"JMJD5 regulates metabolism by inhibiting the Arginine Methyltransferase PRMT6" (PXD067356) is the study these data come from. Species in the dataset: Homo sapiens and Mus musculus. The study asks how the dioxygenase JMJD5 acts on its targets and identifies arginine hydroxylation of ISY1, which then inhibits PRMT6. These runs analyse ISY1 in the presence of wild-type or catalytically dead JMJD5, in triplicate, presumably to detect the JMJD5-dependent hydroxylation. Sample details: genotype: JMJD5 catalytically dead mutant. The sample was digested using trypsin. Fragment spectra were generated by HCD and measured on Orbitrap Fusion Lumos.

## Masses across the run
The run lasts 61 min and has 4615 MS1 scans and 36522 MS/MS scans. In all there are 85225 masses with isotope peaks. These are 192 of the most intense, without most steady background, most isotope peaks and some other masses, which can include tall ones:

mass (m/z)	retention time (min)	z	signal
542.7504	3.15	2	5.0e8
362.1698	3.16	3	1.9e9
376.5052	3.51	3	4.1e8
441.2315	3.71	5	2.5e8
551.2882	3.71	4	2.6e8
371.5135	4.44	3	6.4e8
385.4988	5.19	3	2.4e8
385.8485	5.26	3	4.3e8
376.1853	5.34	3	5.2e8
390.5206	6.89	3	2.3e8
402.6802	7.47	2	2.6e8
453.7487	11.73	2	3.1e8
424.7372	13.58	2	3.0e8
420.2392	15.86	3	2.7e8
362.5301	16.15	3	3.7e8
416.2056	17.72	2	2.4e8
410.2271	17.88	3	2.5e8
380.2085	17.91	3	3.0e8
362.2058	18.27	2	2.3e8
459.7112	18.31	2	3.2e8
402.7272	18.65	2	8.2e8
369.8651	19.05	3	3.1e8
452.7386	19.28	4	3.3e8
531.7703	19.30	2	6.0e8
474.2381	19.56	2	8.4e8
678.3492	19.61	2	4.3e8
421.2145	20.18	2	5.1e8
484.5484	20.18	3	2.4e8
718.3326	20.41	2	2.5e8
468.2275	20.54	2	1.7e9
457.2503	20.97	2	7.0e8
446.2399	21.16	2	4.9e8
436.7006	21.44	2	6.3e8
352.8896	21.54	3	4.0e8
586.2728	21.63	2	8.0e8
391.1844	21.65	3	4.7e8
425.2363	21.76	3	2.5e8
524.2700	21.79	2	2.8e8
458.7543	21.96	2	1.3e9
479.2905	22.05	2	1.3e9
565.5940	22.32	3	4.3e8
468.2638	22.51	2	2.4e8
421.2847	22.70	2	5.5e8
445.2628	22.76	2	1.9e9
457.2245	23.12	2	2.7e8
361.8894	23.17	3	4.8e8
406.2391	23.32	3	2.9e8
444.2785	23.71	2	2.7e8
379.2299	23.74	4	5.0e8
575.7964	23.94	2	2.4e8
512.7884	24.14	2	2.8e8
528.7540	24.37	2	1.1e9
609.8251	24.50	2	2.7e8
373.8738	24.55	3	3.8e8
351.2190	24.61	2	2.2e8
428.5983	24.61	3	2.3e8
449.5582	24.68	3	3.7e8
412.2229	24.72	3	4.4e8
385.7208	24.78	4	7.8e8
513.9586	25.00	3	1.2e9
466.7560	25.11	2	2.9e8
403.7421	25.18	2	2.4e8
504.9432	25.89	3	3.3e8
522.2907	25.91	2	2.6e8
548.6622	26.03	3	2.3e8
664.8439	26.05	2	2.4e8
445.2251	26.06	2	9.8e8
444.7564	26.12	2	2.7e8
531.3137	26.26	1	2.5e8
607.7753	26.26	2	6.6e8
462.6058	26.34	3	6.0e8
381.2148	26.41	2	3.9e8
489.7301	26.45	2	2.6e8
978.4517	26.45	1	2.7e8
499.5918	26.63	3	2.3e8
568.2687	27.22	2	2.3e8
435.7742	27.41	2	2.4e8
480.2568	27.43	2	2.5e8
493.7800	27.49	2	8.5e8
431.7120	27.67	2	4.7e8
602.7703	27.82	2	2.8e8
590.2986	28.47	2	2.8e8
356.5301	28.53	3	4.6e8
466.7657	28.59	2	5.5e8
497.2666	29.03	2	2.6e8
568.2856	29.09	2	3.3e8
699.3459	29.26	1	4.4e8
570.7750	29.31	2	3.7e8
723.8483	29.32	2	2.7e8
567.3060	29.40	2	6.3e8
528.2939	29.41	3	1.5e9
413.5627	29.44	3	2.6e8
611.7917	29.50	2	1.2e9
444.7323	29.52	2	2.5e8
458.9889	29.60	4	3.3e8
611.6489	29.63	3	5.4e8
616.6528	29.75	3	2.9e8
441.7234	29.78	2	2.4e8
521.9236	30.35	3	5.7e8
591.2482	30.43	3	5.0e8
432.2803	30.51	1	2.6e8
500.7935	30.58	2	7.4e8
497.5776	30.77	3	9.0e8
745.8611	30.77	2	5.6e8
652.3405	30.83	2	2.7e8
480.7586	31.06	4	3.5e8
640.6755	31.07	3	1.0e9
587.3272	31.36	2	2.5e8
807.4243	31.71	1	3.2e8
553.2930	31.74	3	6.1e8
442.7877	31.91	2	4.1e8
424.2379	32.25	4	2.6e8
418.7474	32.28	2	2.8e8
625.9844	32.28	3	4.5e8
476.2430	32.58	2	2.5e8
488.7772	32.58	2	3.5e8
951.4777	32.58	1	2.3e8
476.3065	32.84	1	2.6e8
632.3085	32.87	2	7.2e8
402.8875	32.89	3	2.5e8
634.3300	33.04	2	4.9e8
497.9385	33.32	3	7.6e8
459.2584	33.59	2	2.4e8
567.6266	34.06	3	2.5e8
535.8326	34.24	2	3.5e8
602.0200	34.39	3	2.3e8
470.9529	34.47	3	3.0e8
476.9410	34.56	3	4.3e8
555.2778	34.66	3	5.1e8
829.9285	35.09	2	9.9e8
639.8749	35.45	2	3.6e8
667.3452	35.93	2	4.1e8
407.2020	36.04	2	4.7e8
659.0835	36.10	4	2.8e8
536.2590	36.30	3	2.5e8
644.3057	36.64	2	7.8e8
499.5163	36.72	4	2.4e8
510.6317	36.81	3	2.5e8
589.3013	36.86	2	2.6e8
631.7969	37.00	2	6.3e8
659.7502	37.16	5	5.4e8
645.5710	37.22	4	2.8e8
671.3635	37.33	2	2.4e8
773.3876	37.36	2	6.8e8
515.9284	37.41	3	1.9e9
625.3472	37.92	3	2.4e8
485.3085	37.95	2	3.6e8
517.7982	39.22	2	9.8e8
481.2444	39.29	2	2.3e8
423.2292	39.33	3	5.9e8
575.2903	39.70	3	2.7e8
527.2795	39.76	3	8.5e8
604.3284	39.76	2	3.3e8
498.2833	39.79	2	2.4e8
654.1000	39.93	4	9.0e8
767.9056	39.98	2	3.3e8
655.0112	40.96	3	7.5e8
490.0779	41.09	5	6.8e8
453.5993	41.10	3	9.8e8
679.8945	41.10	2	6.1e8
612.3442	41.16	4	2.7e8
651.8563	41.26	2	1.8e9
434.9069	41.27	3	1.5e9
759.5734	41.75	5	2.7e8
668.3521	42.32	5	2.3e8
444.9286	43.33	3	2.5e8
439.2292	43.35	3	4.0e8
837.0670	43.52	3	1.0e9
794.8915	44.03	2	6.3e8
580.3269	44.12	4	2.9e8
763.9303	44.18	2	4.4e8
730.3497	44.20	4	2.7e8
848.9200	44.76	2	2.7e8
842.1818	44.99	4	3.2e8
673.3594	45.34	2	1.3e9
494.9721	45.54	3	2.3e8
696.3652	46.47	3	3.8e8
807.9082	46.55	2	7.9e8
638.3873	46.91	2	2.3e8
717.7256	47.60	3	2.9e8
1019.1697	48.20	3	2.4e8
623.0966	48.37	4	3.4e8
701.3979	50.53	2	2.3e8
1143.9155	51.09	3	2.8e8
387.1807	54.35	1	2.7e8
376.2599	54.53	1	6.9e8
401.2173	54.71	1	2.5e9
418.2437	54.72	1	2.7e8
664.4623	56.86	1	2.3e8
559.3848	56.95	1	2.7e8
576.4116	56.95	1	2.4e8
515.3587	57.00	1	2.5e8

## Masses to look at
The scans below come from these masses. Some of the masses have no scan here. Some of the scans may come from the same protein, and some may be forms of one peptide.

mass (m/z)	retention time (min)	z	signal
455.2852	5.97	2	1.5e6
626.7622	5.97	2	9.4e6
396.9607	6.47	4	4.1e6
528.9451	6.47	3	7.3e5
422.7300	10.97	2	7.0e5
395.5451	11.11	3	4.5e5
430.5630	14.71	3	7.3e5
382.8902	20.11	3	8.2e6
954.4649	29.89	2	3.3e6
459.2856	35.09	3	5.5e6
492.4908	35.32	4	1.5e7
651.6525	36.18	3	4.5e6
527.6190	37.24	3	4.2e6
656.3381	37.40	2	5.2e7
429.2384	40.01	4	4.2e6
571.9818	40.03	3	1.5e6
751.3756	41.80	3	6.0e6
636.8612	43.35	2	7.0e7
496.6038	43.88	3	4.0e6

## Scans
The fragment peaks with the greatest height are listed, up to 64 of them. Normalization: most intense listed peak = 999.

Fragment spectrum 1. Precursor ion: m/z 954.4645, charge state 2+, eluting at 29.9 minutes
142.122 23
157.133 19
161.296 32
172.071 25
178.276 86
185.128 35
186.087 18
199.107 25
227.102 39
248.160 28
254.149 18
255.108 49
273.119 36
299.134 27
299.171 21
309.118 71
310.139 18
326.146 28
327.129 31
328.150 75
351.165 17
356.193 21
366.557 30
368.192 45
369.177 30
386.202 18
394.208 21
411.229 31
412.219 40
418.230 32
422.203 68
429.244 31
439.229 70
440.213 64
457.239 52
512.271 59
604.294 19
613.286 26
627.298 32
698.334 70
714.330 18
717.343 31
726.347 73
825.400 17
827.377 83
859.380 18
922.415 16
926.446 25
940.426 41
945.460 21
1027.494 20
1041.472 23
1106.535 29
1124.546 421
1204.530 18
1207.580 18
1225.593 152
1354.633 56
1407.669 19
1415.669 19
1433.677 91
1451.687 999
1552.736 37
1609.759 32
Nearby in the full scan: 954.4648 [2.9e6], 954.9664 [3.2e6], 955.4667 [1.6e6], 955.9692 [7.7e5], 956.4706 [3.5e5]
Likeliest peptide: LANGTPETPTVEADTYTK
Posterior probability: 99%
Source protein: Meiosis-specific coiled-coil domain-containing protein MEIOC (MEIOC, A2RUB1)
Assigned peaks: a2 157.13 | int NG 172.07 | b2 185.13 | int AN 186.09 | int TP 199.11 | int PE 227.10 | y2 248.16 | int NGT-H2O 255.11 | int NGT 273.12 | b3 299.17 | int TPE-H2O 310.14 | int TPE 328.15 | b4 356.19 | a5 429.24 | b5-H2O 439.23 | b5-NH3 440.21 | b5 457.24 | y4 512.27 | y11-H2O(2+) 604.29 | int PTVEAD 613.29 | y5 627.30 | y6 698.33 | y13-H2O(2+) 717.34 | y13(2+) 726.35 | y7 827.38 | y8 926.45 | prec-H2O(2+) 945.46 | y9 1027.49 | y10-H2O 1106.54 | y10 1124.55 | y11-H2O 1207.58 | y11 1225.59 | y12 1354.63 | y13-H2O 1433.68 | y13 1451.69 | y14 1552.74 | y15 1609.76

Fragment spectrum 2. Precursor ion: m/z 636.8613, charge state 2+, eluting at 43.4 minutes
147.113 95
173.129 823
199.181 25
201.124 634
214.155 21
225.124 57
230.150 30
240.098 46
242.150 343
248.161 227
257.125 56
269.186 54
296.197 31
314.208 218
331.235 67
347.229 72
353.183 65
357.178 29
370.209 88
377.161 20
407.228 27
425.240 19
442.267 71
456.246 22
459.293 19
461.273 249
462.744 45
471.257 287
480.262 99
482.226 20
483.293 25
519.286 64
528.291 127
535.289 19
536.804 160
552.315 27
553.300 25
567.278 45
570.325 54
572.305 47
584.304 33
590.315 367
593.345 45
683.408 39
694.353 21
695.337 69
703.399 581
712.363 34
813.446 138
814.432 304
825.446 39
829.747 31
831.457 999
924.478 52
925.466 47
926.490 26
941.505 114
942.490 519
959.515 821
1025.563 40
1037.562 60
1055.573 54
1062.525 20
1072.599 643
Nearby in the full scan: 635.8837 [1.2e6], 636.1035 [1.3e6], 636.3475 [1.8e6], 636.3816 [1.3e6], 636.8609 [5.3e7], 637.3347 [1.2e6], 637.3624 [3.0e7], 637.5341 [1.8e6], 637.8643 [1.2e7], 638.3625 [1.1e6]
Likeliest peptide: SLLQQLENVTK
Posterior probability: 99%
Source protein: E3 ubiquitin-protein ligase TRIM33 (TRIM33, Q9UPN9)
Assigned peaks: y1 147.11 | a2 173.13 | b2 201.12 | int LQ-CO 214.16 | y2-H2O 230.15 | int LQ 242.15 | y2 248.16 | int QQ 257.13 | b3-H2O 296.20 | b3 314.21 | y3 347.23 | int LEN 357.18 | int LQQ 370.21 | y7-H2O(2+) 407.23 | b4-NH3 425.24 | b4 442.27 | int LENV 456.25 | y4 461.27 | y8-H2O(2+) 471.26 | y8(2+) 480.26 | int LLQQ 483.29 | y9-NH3(2+) 528.29 | y9(2+) 536.80 | b5-H2O 552.32 | b5-NH3 553.30 | b5 570.33 | y5-H2O 572.31 | y5 590.32 | y10(2+) 593.35 | b6 683.41 | y6 703.40 | y7-H2O 813.45 | y7-NH3 814.43 | y7 831.46 | b8 926.49 | y8-H2O 941.51 | y8-NH3 942.49 | y8 959.52 | b9 1025.56 | y9-NH3 1055.57 | y9 1072.60

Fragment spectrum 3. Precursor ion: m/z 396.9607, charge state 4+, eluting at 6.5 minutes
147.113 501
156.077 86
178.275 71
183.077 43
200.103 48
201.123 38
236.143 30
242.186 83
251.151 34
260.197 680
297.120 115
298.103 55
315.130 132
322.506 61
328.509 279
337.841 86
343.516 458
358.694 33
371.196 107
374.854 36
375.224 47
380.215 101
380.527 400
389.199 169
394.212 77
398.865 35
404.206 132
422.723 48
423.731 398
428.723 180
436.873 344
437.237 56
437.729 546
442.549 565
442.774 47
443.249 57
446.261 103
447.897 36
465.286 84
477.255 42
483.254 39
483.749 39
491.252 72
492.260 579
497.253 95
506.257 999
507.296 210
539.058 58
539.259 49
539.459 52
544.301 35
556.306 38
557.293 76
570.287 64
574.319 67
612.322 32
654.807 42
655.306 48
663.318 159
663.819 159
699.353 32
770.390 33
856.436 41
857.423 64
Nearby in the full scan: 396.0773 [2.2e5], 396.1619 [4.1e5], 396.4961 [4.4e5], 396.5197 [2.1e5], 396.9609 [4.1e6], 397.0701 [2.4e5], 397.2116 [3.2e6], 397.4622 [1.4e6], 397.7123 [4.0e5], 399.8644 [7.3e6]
Likeliest peptide: SARRSASASHQADIK
Posterior probability: 99%
Source protein: Delta(14)-sterol reductase LBR (LBR, Q14739)
Assigned peaks: y1 147.11 | int QA 200.10 | b4(2+) 236.14 | y2-H2O 242.19 | y2 260.20 | int QAD 315.13 | b10(3+) 337.84 | b7(2+) 358.69 | y3 375.22 | b11(3+) 380.53 | b8(2+) 394.21 | b12(3+) 404.21 | b9-H2O(2+) 428.72 | b9(2+) 437.73 | b13(3+) 442.55 | y4 446.26 | b10-H2O(2+) 497.25 | b10(2+) 506.26 | y5-H2O 556.31 | y5-NH3 557.29 | b11(2+) 570.29 | y5 574.32 | b6-NH3 612.32 | b13-NH3(2+) 654.81 | b13-NH3(2+) iso1 655.31 | b13(2+) 663.32 | b13(2+) iso1 663.82 | b7-NH3 699.35 | b8-NH3 770.39 | b9-H2O 856.44 | b9-NH3 857.42

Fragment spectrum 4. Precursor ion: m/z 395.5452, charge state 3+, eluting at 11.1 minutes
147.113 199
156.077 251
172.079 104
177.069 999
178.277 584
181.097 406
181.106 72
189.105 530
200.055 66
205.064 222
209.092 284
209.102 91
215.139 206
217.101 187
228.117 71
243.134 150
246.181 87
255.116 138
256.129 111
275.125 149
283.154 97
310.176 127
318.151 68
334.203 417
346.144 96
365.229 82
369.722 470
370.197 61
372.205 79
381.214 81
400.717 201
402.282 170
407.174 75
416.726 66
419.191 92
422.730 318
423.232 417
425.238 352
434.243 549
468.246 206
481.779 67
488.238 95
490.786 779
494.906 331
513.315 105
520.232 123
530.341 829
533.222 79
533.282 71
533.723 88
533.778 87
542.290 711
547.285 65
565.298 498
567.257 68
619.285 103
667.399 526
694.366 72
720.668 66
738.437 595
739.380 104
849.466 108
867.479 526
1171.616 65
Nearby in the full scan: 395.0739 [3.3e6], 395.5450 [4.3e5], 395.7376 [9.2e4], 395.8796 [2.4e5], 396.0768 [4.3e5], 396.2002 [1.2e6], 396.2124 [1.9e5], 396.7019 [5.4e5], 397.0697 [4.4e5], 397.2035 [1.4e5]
Likeliest peptide: TCIEAHQRVK
Posterior probability: 99%
Source protein: E3 ubiquitin-protein ligase TRIM33 (TRIM33, Q9UPN9)
Assigned peaks: y1 147.11 | a2 177.07 | int CI-CO 189.11 | b2 205.06 | int AH 209.10 | int IE-CO 215.14 | int CI 217.10 | int IE 243.13 | y2 246.18 | b3 318.15 | y5(2+) 334.20 | int CIE 346.14 | y6(2+) 369.72 | y3 402.28 | y7-H2O(2+) 425.24 | y7(2+) 434.24 | y8-H2O(2+) 481.78 | y8(2+) 490.79 | y4-NH3 513.32 | y4 530.34 | y9-H2O(2+) 533.28 | y9-NH3(2+) 533.78 | y9(2+) 542.29 | y5 667.40 | y6 738.44 | y7-H2O 849.47 | y7 867.48

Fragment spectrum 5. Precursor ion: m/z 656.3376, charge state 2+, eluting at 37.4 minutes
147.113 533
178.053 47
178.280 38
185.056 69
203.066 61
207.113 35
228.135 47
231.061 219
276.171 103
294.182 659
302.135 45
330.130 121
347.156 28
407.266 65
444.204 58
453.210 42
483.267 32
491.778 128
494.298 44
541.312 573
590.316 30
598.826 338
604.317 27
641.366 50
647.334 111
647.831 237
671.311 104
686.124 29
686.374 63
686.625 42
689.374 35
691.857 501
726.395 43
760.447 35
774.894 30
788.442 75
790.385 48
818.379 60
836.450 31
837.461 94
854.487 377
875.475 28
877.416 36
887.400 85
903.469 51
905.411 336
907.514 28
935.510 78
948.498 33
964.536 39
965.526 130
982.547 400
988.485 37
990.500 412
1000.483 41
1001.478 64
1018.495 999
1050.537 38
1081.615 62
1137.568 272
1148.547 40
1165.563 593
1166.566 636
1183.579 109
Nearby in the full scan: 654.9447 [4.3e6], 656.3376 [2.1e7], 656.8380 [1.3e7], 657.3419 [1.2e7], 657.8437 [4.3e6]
Likeliest peptide: not identified

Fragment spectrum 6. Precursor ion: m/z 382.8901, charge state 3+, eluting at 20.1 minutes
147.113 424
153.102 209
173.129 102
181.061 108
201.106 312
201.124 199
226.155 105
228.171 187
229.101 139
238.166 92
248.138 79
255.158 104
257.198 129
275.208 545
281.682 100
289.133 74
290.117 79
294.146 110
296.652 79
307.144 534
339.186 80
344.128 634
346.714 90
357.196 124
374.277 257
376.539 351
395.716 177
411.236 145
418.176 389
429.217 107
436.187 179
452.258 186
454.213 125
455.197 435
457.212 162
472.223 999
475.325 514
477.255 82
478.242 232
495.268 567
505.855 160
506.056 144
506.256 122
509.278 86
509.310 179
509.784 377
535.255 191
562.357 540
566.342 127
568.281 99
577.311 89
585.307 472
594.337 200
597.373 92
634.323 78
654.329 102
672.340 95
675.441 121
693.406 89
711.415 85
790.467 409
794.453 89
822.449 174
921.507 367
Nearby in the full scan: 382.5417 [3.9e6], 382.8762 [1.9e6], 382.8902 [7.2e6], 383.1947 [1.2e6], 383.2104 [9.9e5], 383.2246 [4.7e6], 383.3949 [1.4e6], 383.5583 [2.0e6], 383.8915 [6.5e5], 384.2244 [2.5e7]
Likeliest peptide: KPMDLSTVKK
Posterior probability: 99%
Source protein: E3 ubiquitin-protein ligase TRIM33 (TRIM33, Q9UPN9)
Assigned peaks: y1 147.11 | int LS-CO 173.13 | int PM-CO 201.11 | int LS 201.12 | b2 226.16 | int VK 228.17 | int PM 229.10 | y4(2+) 238.17 | y2-H2O 257.20 | y2 275.21 | y5(2+) 281.68 | b3-H2O 339.19 | int PMD 344.13 | b3 357.20 | y3 374.28 | b4-H2O 454.21 | b4-NH3 455.20 | int PMDL 457.21 | b4 472.22 | y4 475.33 | y9(2+) 509.78 | y5 562.36 | b5-NH3 568.28 | b5 585.31 | b6-H2O 654.33 | b6 672.34 | y6 675.44 | y7 790.47 | y8 921.51

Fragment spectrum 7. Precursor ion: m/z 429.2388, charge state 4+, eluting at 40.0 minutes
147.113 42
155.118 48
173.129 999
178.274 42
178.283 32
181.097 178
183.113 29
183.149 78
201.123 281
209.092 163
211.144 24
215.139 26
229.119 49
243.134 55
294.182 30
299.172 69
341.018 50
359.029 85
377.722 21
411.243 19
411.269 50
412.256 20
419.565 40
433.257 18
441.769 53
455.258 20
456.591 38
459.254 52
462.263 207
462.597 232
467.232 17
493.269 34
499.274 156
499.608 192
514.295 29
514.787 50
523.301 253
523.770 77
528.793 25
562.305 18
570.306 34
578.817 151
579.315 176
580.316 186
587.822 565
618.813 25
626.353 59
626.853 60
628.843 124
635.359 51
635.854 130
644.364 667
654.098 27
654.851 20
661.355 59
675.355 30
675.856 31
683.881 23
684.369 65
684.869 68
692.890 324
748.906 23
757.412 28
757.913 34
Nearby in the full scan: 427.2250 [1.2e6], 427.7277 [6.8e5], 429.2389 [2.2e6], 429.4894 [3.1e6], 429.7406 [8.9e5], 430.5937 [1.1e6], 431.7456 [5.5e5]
Likeliest peptide: TVEPLEYYRRFLK
Posterior probability: 99%
Source protein: Exosome complex component RRP43 (EXOSC8, Q96B26)
Assigned peaks: y1 147.11 | a2 173.13 | b2-H2O 183.11 | int PL-CO 183.15 | b2 201.12 | int PL 211.14 | int LE-CO 215.14 | int VE 229.12 | int LE 243.13 | y6-NH3(2+) 433.26 | y6(2+) 441.77 | y10(3+) 462.26 | y10(3+) iso1 462.60 | y7-NH3(2+) 514.79 | y7(2+) 523.30 | y8-H2O(2+) 578.82 | y8-NH3(2+) 579.32 | y8(2+) 587.82 | y9-H2O(2+) 635.36 | y9-NH3(2+) 635.85 | y9(2+) 644.36 | y10-H2O(2+) 683.88 | y10(2+) 692.89 | y11(2+) 757.41 | y11(2+) iso1 757.91

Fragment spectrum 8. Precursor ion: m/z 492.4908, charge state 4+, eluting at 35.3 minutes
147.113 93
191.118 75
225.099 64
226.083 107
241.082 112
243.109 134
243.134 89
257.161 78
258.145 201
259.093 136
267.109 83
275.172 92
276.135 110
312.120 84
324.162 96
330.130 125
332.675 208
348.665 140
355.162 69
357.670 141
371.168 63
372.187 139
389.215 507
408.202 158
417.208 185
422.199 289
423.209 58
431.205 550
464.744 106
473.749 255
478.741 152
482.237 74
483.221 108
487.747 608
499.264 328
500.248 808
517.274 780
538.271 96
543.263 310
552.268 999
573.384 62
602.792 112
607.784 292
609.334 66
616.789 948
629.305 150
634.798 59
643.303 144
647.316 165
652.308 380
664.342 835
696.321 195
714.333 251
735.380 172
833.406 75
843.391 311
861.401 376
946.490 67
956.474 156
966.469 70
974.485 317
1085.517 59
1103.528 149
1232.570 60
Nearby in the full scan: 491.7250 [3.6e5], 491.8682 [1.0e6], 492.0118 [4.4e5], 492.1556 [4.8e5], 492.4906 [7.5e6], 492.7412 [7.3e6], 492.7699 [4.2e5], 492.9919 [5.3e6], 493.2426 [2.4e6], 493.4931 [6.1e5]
Likeliest peptide: EHRYQFIEEAFQNQK
Posterior probability: 50%
Lower-ranked matches: EHRYQFLEEAFQNQK, probability 50%
The sequence fits with Ile and with Leu.
Source protein: E3 ubiquitin-protein ligase TRIM33 (TRIM33, Q9UPN9) (or a close relative)
Assigned peaks (top candidate): y1 147.11 | int EE-H2O 241.08 | int QN 243.11 | int IE 243.13 | y2-H2O 257.16 | y2-NH3 258.15 | int EE 259.09 | b2 267.11 | y2 275.17 | int QF 276.14 | int EEA-H2O 312.12 | y5-NH3(2+) 324.16 | int EEA 330.13 | y5(2+) 332.68 | b5-H2O(2+) 348.67 | b5(2+) 357.67 | int QNQ 371.17 | y3-NH3 372.19 | y3 389.22 | b6-H2O(2+) 422.20 | b3 423.21 | b6(2+) 431.21 | b7-H2O(2+) 478.74 | b7(2+) 487.75 | y4-H2O 499.26 | y4-NH3 500.25 | y4 517.27 | b8-H2O(2+) 543.26 | b8(2+) 552.27 | b9-H2O(2+) 607.78 | b9(2+) 616.79 | b10-H2O(2+) 643.30 | y5-NH3 647.32 | b10(2+) 652.31 | y5 664.34 | b5-H2O 696.32 | b5 714.33 | y6 735.38 | a6 833.41 | b6-H2O 843.39 | b6 861.40 | a7 946.49 | b7-H2O 956.47 | b7 974.49 | b8-H2O 1085.52 | b8 1103.53 | b9 1232.57

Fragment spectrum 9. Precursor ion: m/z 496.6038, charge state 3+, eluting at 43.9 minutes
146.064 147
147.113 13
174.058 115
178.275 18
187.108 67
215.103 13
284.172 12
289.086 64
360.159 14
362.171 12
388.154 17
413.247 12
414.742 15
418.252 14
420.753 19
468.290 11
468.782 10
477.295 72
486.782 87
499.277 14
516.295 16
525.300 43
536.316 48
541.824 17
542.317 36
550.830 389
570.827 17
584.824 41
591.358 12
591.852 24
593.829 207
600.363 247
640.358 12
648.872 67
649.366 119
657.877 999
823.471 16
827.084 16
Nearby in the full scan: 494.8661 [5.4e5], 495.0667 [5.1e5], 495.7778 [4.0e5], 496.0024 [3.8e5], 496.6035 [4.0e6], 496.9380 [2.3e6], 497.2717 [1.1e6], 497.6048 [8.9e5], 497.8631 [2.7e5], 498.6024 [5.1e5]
Likeliest peptide: [+42.0106]-MDVFLMIRRHK
Posterior probability: 99%
Source protein: Elongin-B (ELOB, Q15370)
Assigned peaks: a1 146.06 | y1 147.11 | b1 174.06 | int DV-CO 187.11 | int DV 215.10 | y2 284.17 | b2 289.09 | a3 360.16 | int DVF 362.17 | b3 388.15 | y6(2+) 420.75 | y7-NH3(2+) 468.78 | y7(2+) 477.30 | y8-NH3(2+) 542.32 | y8(2+) 550.83 | y9-NH3(2+) 591.85 | y9(2+) 600.36 | y10-H2O(2+) 648.87 | y10-NH3(2+) 649.37 | y10(2+) 657.88 | y6-NH3 823.47

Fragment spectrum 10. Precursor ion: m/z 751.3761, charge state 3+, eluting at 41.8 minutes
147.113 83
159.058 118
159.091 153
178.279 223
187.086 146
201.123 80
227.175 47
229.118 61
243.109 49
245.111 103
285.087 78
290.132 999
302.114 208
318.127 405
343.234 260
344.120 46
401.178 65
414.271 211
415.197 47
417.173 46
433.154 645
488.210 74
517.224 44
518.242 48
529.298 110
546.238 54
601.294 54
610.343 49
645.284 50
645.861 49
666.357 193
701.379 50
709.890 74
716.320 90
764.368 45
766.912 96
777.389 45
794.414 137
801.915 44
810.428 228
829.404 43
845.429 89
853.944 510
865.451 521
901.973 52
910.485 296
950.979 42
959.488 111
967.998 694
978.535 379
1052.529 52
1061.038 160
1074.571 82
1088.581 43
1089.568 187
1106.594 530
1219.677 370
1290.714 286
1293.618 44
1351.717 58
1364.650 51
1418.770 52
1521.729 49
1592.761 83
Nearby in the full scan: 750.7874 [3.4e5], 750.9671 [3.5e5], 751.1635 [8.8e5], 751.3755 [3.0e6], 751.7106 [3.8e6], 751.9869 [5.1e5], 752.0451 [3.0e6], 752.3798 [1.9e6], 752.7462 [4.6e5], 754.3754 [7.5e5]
Likeliest peptide: MWDLSSNQAIQIAQHDAPVK
Posterior probability: 99%
Source protein: mRNA export factor RAE1 (RAE1, P78406)
Assigned peaks: y1 147.11 | imm(W) 159.09 | int LS 201.12 | int DL 229.12 | int NQ 243.11 | a2 290.13 | int WD 302.11 | b2 318.13 | y3 343.23 | int SNQA 401.18 | y4 414.27 | int WDL 415.20 | int SSNQ 417.17 | b3 433.15 | a4 518.24 | y5 529.30 | b4 546.24 | y11(2+) 610.34 | y12(2+) 645.86 | y6 666.36 | y13-NH3(2+) 701.38 | y13(2+) 709.89 | y14(2+) 766.91 | y7-NH3 777.39 | y7 794.41 | y15-NH3(2+) 801.92 | y15(2+) 810.43 | y16-NH3(2+) 845.43 | y16(2+) 853.94 | y8 865.45 | y17-NH3(2+) 901.97 | y17(2+) 910.49 | y18-NH3(2+) 959.49 | y18(2+) 968.00 | y9 978.54 | y19-NH3(2+) 1052.53 | y19(2+) 1061.04 | y10-H2O 1088.58 | y10-NH3 1089.57 | y10 1106.59 | y11 1219.68 | y12 1290.71 | y13 1418.77

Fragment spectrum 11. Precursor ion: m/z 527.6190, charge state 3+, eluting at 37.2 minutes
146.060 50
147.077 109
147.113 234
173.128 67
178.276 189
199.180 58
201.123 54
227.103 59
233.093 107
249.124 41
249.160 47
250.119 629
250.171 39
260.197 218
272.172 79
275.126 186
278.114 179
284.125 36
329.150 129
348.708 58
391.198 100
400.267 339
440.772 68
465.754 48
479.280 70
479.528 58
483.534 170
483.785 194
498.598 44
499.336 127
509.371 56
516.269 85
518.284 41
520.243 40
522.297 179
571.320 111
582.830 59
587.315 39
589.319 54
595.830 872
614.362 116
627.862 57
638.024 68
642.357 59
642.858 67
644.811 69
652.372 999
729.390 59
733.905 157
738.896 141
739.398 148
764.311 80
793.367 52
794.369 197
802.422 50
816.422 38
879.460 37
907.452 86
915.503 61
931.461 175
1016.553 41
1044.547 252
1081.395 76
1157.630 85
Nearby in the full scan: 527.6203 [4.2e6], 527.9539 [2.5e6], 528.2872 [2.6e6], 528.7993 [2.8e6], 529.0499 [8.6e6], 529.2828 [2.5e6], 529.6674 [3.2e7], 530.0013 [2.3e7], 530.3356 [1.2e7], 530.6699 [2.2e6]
Likeliest peptide: NYIFLRNAAEELK
Posterior probability: 99%
Source protein: mRNA export factor RAE1 (RAE1, P78406)
Assigned peaks: y1 147.11 | a2 250.12 | y2 260.20 | b2 278.11 | b3 391.20 | y8(2+) 465.75 | y4 518.28 | y9(2+) 522.30 | y10-NH3(2+) 587.32 | y5 589.32 | y10(2+) 595.83 | y11(2+) 652.37 | y12(2+) 733.91

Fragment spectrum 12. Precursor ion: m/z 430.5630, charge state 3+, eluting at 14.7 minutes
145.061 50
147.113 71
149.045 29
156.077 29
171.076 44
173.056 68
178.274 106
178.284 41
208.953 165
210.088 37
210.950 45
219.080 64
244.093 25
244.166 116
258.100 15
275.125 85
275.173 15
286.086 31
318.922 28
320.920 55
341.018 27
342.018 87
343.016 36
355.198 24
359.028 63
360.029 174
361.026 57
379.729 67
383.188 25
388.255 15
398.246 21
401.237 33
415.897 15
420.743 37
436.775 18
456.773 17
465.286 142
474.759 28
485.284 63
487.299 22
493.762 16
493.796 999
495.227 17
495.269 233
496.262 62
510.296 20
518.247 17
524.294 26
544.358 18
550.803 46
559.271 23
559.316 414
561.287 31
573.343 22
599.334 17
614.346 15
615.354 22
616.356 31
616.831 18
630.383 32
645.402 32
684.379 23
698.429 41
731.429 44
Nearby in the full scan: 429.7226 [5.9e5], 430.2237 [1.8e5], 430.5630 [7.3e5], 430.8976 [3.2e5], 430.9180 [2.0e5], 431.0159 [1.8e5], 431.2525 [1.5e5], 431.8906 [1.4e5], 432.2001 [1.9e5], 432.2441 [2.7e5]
Likeliest peptide: GDMGGARTLQRK
Posterior probability: 99%
Source protein: Semaphorin-4C (SEMA4C, Q9C0C4)
Assigned peaks: a2 145.06 | y1 147.11 | b2 173.06 | b3-H2O 286.09 | y7(2+) 436.78 | y8-NH3(2+) 456.77 | y8(2+) 465.29 | y9-NH3(2+) 485.28 | y9(2+) 493.80 | y4 544.36 | y10-NH3(2+) 550.80 | y10(2+) 559.32 | y11(2+) 616.83 | y5 645.40

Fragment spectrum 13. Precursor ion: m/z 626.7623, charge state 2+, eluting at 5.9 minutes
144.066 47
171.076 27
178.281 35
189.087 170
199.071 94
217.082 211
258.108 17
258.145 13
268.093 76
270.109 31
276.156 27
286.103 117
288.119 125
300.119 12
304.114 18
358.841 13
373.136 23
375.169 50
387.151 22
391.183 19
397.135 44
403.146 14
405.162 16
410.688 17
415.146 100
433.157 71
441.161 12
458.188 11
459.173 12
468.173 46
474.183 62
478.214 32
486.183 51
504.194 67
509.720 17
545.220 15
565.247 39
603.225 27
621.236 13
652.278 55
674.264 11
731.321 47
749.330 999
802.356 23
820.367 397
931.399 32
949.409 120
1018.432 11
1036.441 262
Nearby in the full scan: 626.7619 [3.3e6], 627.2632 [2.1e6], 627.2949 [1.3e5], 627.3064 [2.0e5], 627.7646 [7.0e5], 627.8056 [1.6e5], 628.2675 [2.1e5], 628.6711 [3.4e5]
Likeliest peptide: DTSEAPSSSDEK
Posterior probability: 99%
Source protein: E3 ubiquitin-protein ligase TRIM33 (TRIM33, Q9UPN9)
Assigned peaks: a2 189.09 | b2-H2O 199.07 | b2 217.08 | y2-H2O 258.15 | int SEA-H2O 270.11 | y2 276.16 | b3-H2O 286.10 | int SEA 288.12 | b3 304.11 | y7(2+) 375.17 | y3 391.18 | a4 405.16 | y8(2+) 410.69 | b4-H2O 415.15 | b4 433.16 | int PSSSD 474.18 | y4 478.21 | b5-H2O 486.18 | b5 504.19 | y10-H2O(2+) 509.72 | y5 565.25 | int PSSSDE 603.23 | y6 652.28 | y7-H2O 731.32 | y7 749.33 | y8-H2O 802.36 | y8 820.37 | y9-H2O 931.40 | y9 949.41 | y10-H2O 1018.43 | y10 1036.44

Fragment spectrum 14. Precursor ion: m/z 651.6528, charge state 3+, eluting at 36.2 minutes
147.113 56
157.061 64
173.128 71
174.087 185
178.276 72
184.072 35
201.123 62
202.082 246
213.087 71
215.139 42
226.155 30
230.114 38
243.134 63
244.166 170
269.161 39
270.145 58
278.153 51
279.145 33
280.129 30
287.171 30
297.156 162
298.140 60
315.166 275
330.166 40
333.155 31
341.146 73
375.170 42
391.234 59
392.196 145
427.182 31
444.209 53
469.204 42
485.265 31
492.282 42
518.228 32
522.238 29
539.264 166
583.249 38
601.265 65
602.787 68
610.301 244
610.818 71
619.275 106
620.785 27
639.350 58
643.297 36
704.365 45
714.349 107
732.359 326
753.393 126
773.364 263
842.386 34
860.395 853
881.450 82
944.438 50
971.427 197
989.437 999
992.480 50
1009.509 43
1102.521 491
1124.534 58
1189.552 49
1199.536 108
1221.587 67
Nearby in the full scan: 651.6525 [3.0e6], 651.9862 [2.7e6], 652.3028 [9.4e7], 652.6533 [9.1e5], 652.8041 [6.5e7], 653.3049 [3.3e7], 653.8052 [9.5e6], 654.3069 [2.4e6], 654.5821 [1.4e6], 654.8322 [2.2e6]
Likeliest peptide: KMEETIPDQQNFTFPK
Posterior probability: 99%
Source protein: Meiosis-specific coiled-coil domain-containing protein MEIOC (MEIOC, A2RUB1)
Assigned peaks: y1 147.11 | y2-H2O 226.16 | y2 244.17 | int PDQ 341.15 | y3 391.23 | int PDQQ 469.20 | y4 492.28 | b4 518.23 | int PDQQN 583.25 | b5-H2O 601.27 | y10-NH3(2+) 602.79 | b5 619.28 | y5 639.35 | a6 704.37 | b6-H2O 714.35 | b6 732.36 | y6 753.39 | y7 881.45 | b8 944.44 | y8-NH3 992.48 | y8 1009.51 | y9 1124.53 | y10 1221.59
Looks chimeric with: NSLESYAFNMK/2 at m/z 652.30, with b2 202.08 | y2 278.15 | b3 315.17 | y3 392.20 | b4 444.21 | y4 539.26 | y5 610.30 | y6 773.36 | y7 860.40 | y8 989.44 | y9 1102.52 | y10 1189.55

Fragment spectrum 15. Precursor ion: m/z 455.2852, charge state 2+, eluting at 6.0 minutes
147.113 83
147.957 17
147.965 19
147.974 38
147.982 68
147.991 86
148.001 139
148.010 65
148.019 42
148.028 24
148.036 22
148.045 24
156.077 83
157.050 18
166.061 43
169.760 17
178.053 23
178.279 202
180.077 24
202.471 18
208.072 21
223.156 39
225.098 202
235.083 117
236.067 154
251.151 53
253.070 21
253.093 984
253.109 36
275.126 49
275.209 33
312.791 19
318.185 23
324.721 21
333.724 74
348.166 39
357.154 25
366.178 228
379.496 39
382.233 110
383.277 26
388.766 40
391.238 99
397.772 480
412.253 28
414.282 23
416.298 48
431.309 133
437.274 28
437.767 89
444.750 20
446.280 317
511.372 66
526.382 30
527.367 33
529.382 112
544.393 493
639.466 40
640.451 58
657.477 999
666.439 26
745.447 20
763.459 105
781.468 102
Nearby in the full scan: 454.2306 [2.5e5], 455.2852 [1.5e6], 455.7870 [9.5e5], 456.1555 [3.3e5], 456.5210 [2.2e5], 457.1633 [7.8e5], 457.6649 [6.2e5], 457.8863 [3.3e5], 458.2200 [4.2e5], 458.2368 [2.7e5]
Likeliest peptide: DHLIRKK
Posterior probability: 99%
Source protein: E3 ubiquitin-protein ligase TRIM33 (TRIM33, Q9UPN9)
Assigned peaks: y1 147.11 | int HL-CO 223.16 | a2 225.10 | b2-H2O 235.08 | int HL 251.15 | b2 253.09 | y2 275.21 | b5(2+) 318.19 | b3-H2O 348.17 | b3 366.18 | b6(2+) 382.23 | int LIR 383.28 | y6(2+) 397.77 | y3-NH3 414.28 | y3 431.31 | prec-H2O(2+) 446.28 | int LIRK 511.37 | y4-H2O 526.38 | y4-NH3 527.37 | y4 544.39 | y5-NH3 640.45 | y5 657.48 | b6-H2O 745.45 | b6 763.46

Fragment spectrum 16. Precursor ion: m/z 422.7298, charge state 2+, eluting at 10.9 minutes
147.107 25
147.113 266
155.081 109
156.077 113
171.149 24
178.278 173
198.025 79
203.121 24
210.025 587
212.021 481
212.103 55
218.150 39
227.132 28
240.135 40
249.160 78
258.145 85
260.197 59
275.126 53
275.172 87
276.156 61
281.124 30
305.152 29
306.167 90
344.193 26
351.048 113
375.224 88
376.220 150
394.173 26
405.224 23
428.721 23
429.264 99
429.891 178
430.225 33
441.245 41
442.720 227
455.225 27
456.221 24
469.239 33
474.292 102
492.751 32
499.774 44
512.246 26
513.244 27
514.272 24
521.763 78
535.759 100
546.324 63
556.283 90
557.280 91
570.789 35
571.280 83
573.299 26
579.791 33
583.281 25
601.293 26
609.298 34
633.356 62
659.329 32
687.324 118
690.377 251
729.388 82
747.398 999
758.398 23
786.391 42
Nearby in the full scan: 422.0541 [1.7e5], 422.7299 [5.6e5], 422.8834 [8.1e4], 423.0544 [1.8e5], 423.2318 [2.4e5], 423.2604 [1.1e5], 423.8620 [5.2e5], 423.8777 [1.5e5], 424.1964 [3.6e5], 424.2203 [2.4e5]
Likeliest peptide: PGGSGLTGAK
Posterior probability: 99%
Source protein: Exosome complex component RRP43 (EXOSC8, Q96B26)
Assigned peaks: y1 147.11 | b2 155.08 | b3 212.10 | y2 218.15 | y3-NH3 258.15 | y3 275.17 | b4-H2O 281.12 | y4 376.22 | a6 441.25 | b6 469.24 | y6 546.32 | b8-H2O 609.30 | y7 633.36 | y8 690.38 | y9-H2O 729.39 | y9 747.40

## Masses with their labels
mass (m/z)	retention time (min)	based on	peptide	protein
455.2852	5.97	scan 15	DHLIRKK	TRIM33
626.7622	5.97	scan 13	DTSEAPSSSDEK	TRIM33
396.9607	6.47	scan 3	SARRSASASHQADIK	LBR
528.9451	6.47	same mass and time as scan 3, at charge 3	SARRSASASHQADIK	LBR
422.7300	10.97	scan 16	PGGSGLTGAK	EXOSC8
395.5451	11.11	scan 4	TCIEAHQRVK	TRIM33
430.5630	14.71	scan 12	GDMGGARTLQRK	SEMA4C
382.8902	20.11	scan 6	KPMDLSTVKK	TRIM33
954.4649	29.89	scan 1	LANGTPETPTVEADTYTK	MEIOC
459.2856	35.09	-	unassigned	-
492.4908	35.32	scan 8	EHRYQFIEEAFQNQK (I or L uncertain)	TRIM33 (or a close relative)
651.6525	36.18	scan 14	KMEETIPDQQNFTFPK	MEIOC
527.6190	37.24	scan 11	NYIFLRNAAEELK	RAE1
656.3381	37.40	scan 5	unassigned	-
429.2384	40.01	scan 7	TVEPLEYYRRFLK	EXOSC8
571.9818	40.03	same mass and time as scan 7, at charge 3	TVEPLEYYRRFLK	EXOSC8
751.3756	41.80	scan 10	MWDLSSNQAIQIAQHDAPVK	RAE1
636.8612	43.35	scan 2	SLLQQLENVTK	TRIM33
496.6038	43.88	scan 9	[+42.0106]-MDVFLMIRRHK	ELOB

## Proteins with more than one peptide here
- Scans 1 and 14: 2 peptides of Meiosis-specific coiled-coil domain-containing protein MEIOC (MEIOC, A2RUB1). These scans cover residues 353-370 and 381-396 of its 952 residues.
- Scans 2, 4, 6, 8, 13 and 15: 6 peptides of E3 ubiquitin-protein ligase TRIM33 (TRIM33, Q9UPN9). These scans cover residues 201-212, 240-249, 253-259, 306-320, 379-389 and 999-1008 of its 1127 residues. 1 of the peptides could also come from a close relative.
- Scans 7 and 16: 2 peptides of Exosome complex component RRP43 (EXOSC8, Q96B26). These scans cover residues 7-19 and 238-247 of its 276 residues.
- Scans 10 and 11: 2 peptides of mRNA export factor RAE1 (RAE1, P78406). These scans cover residues 112-131 and 351-363 of its 368 residues.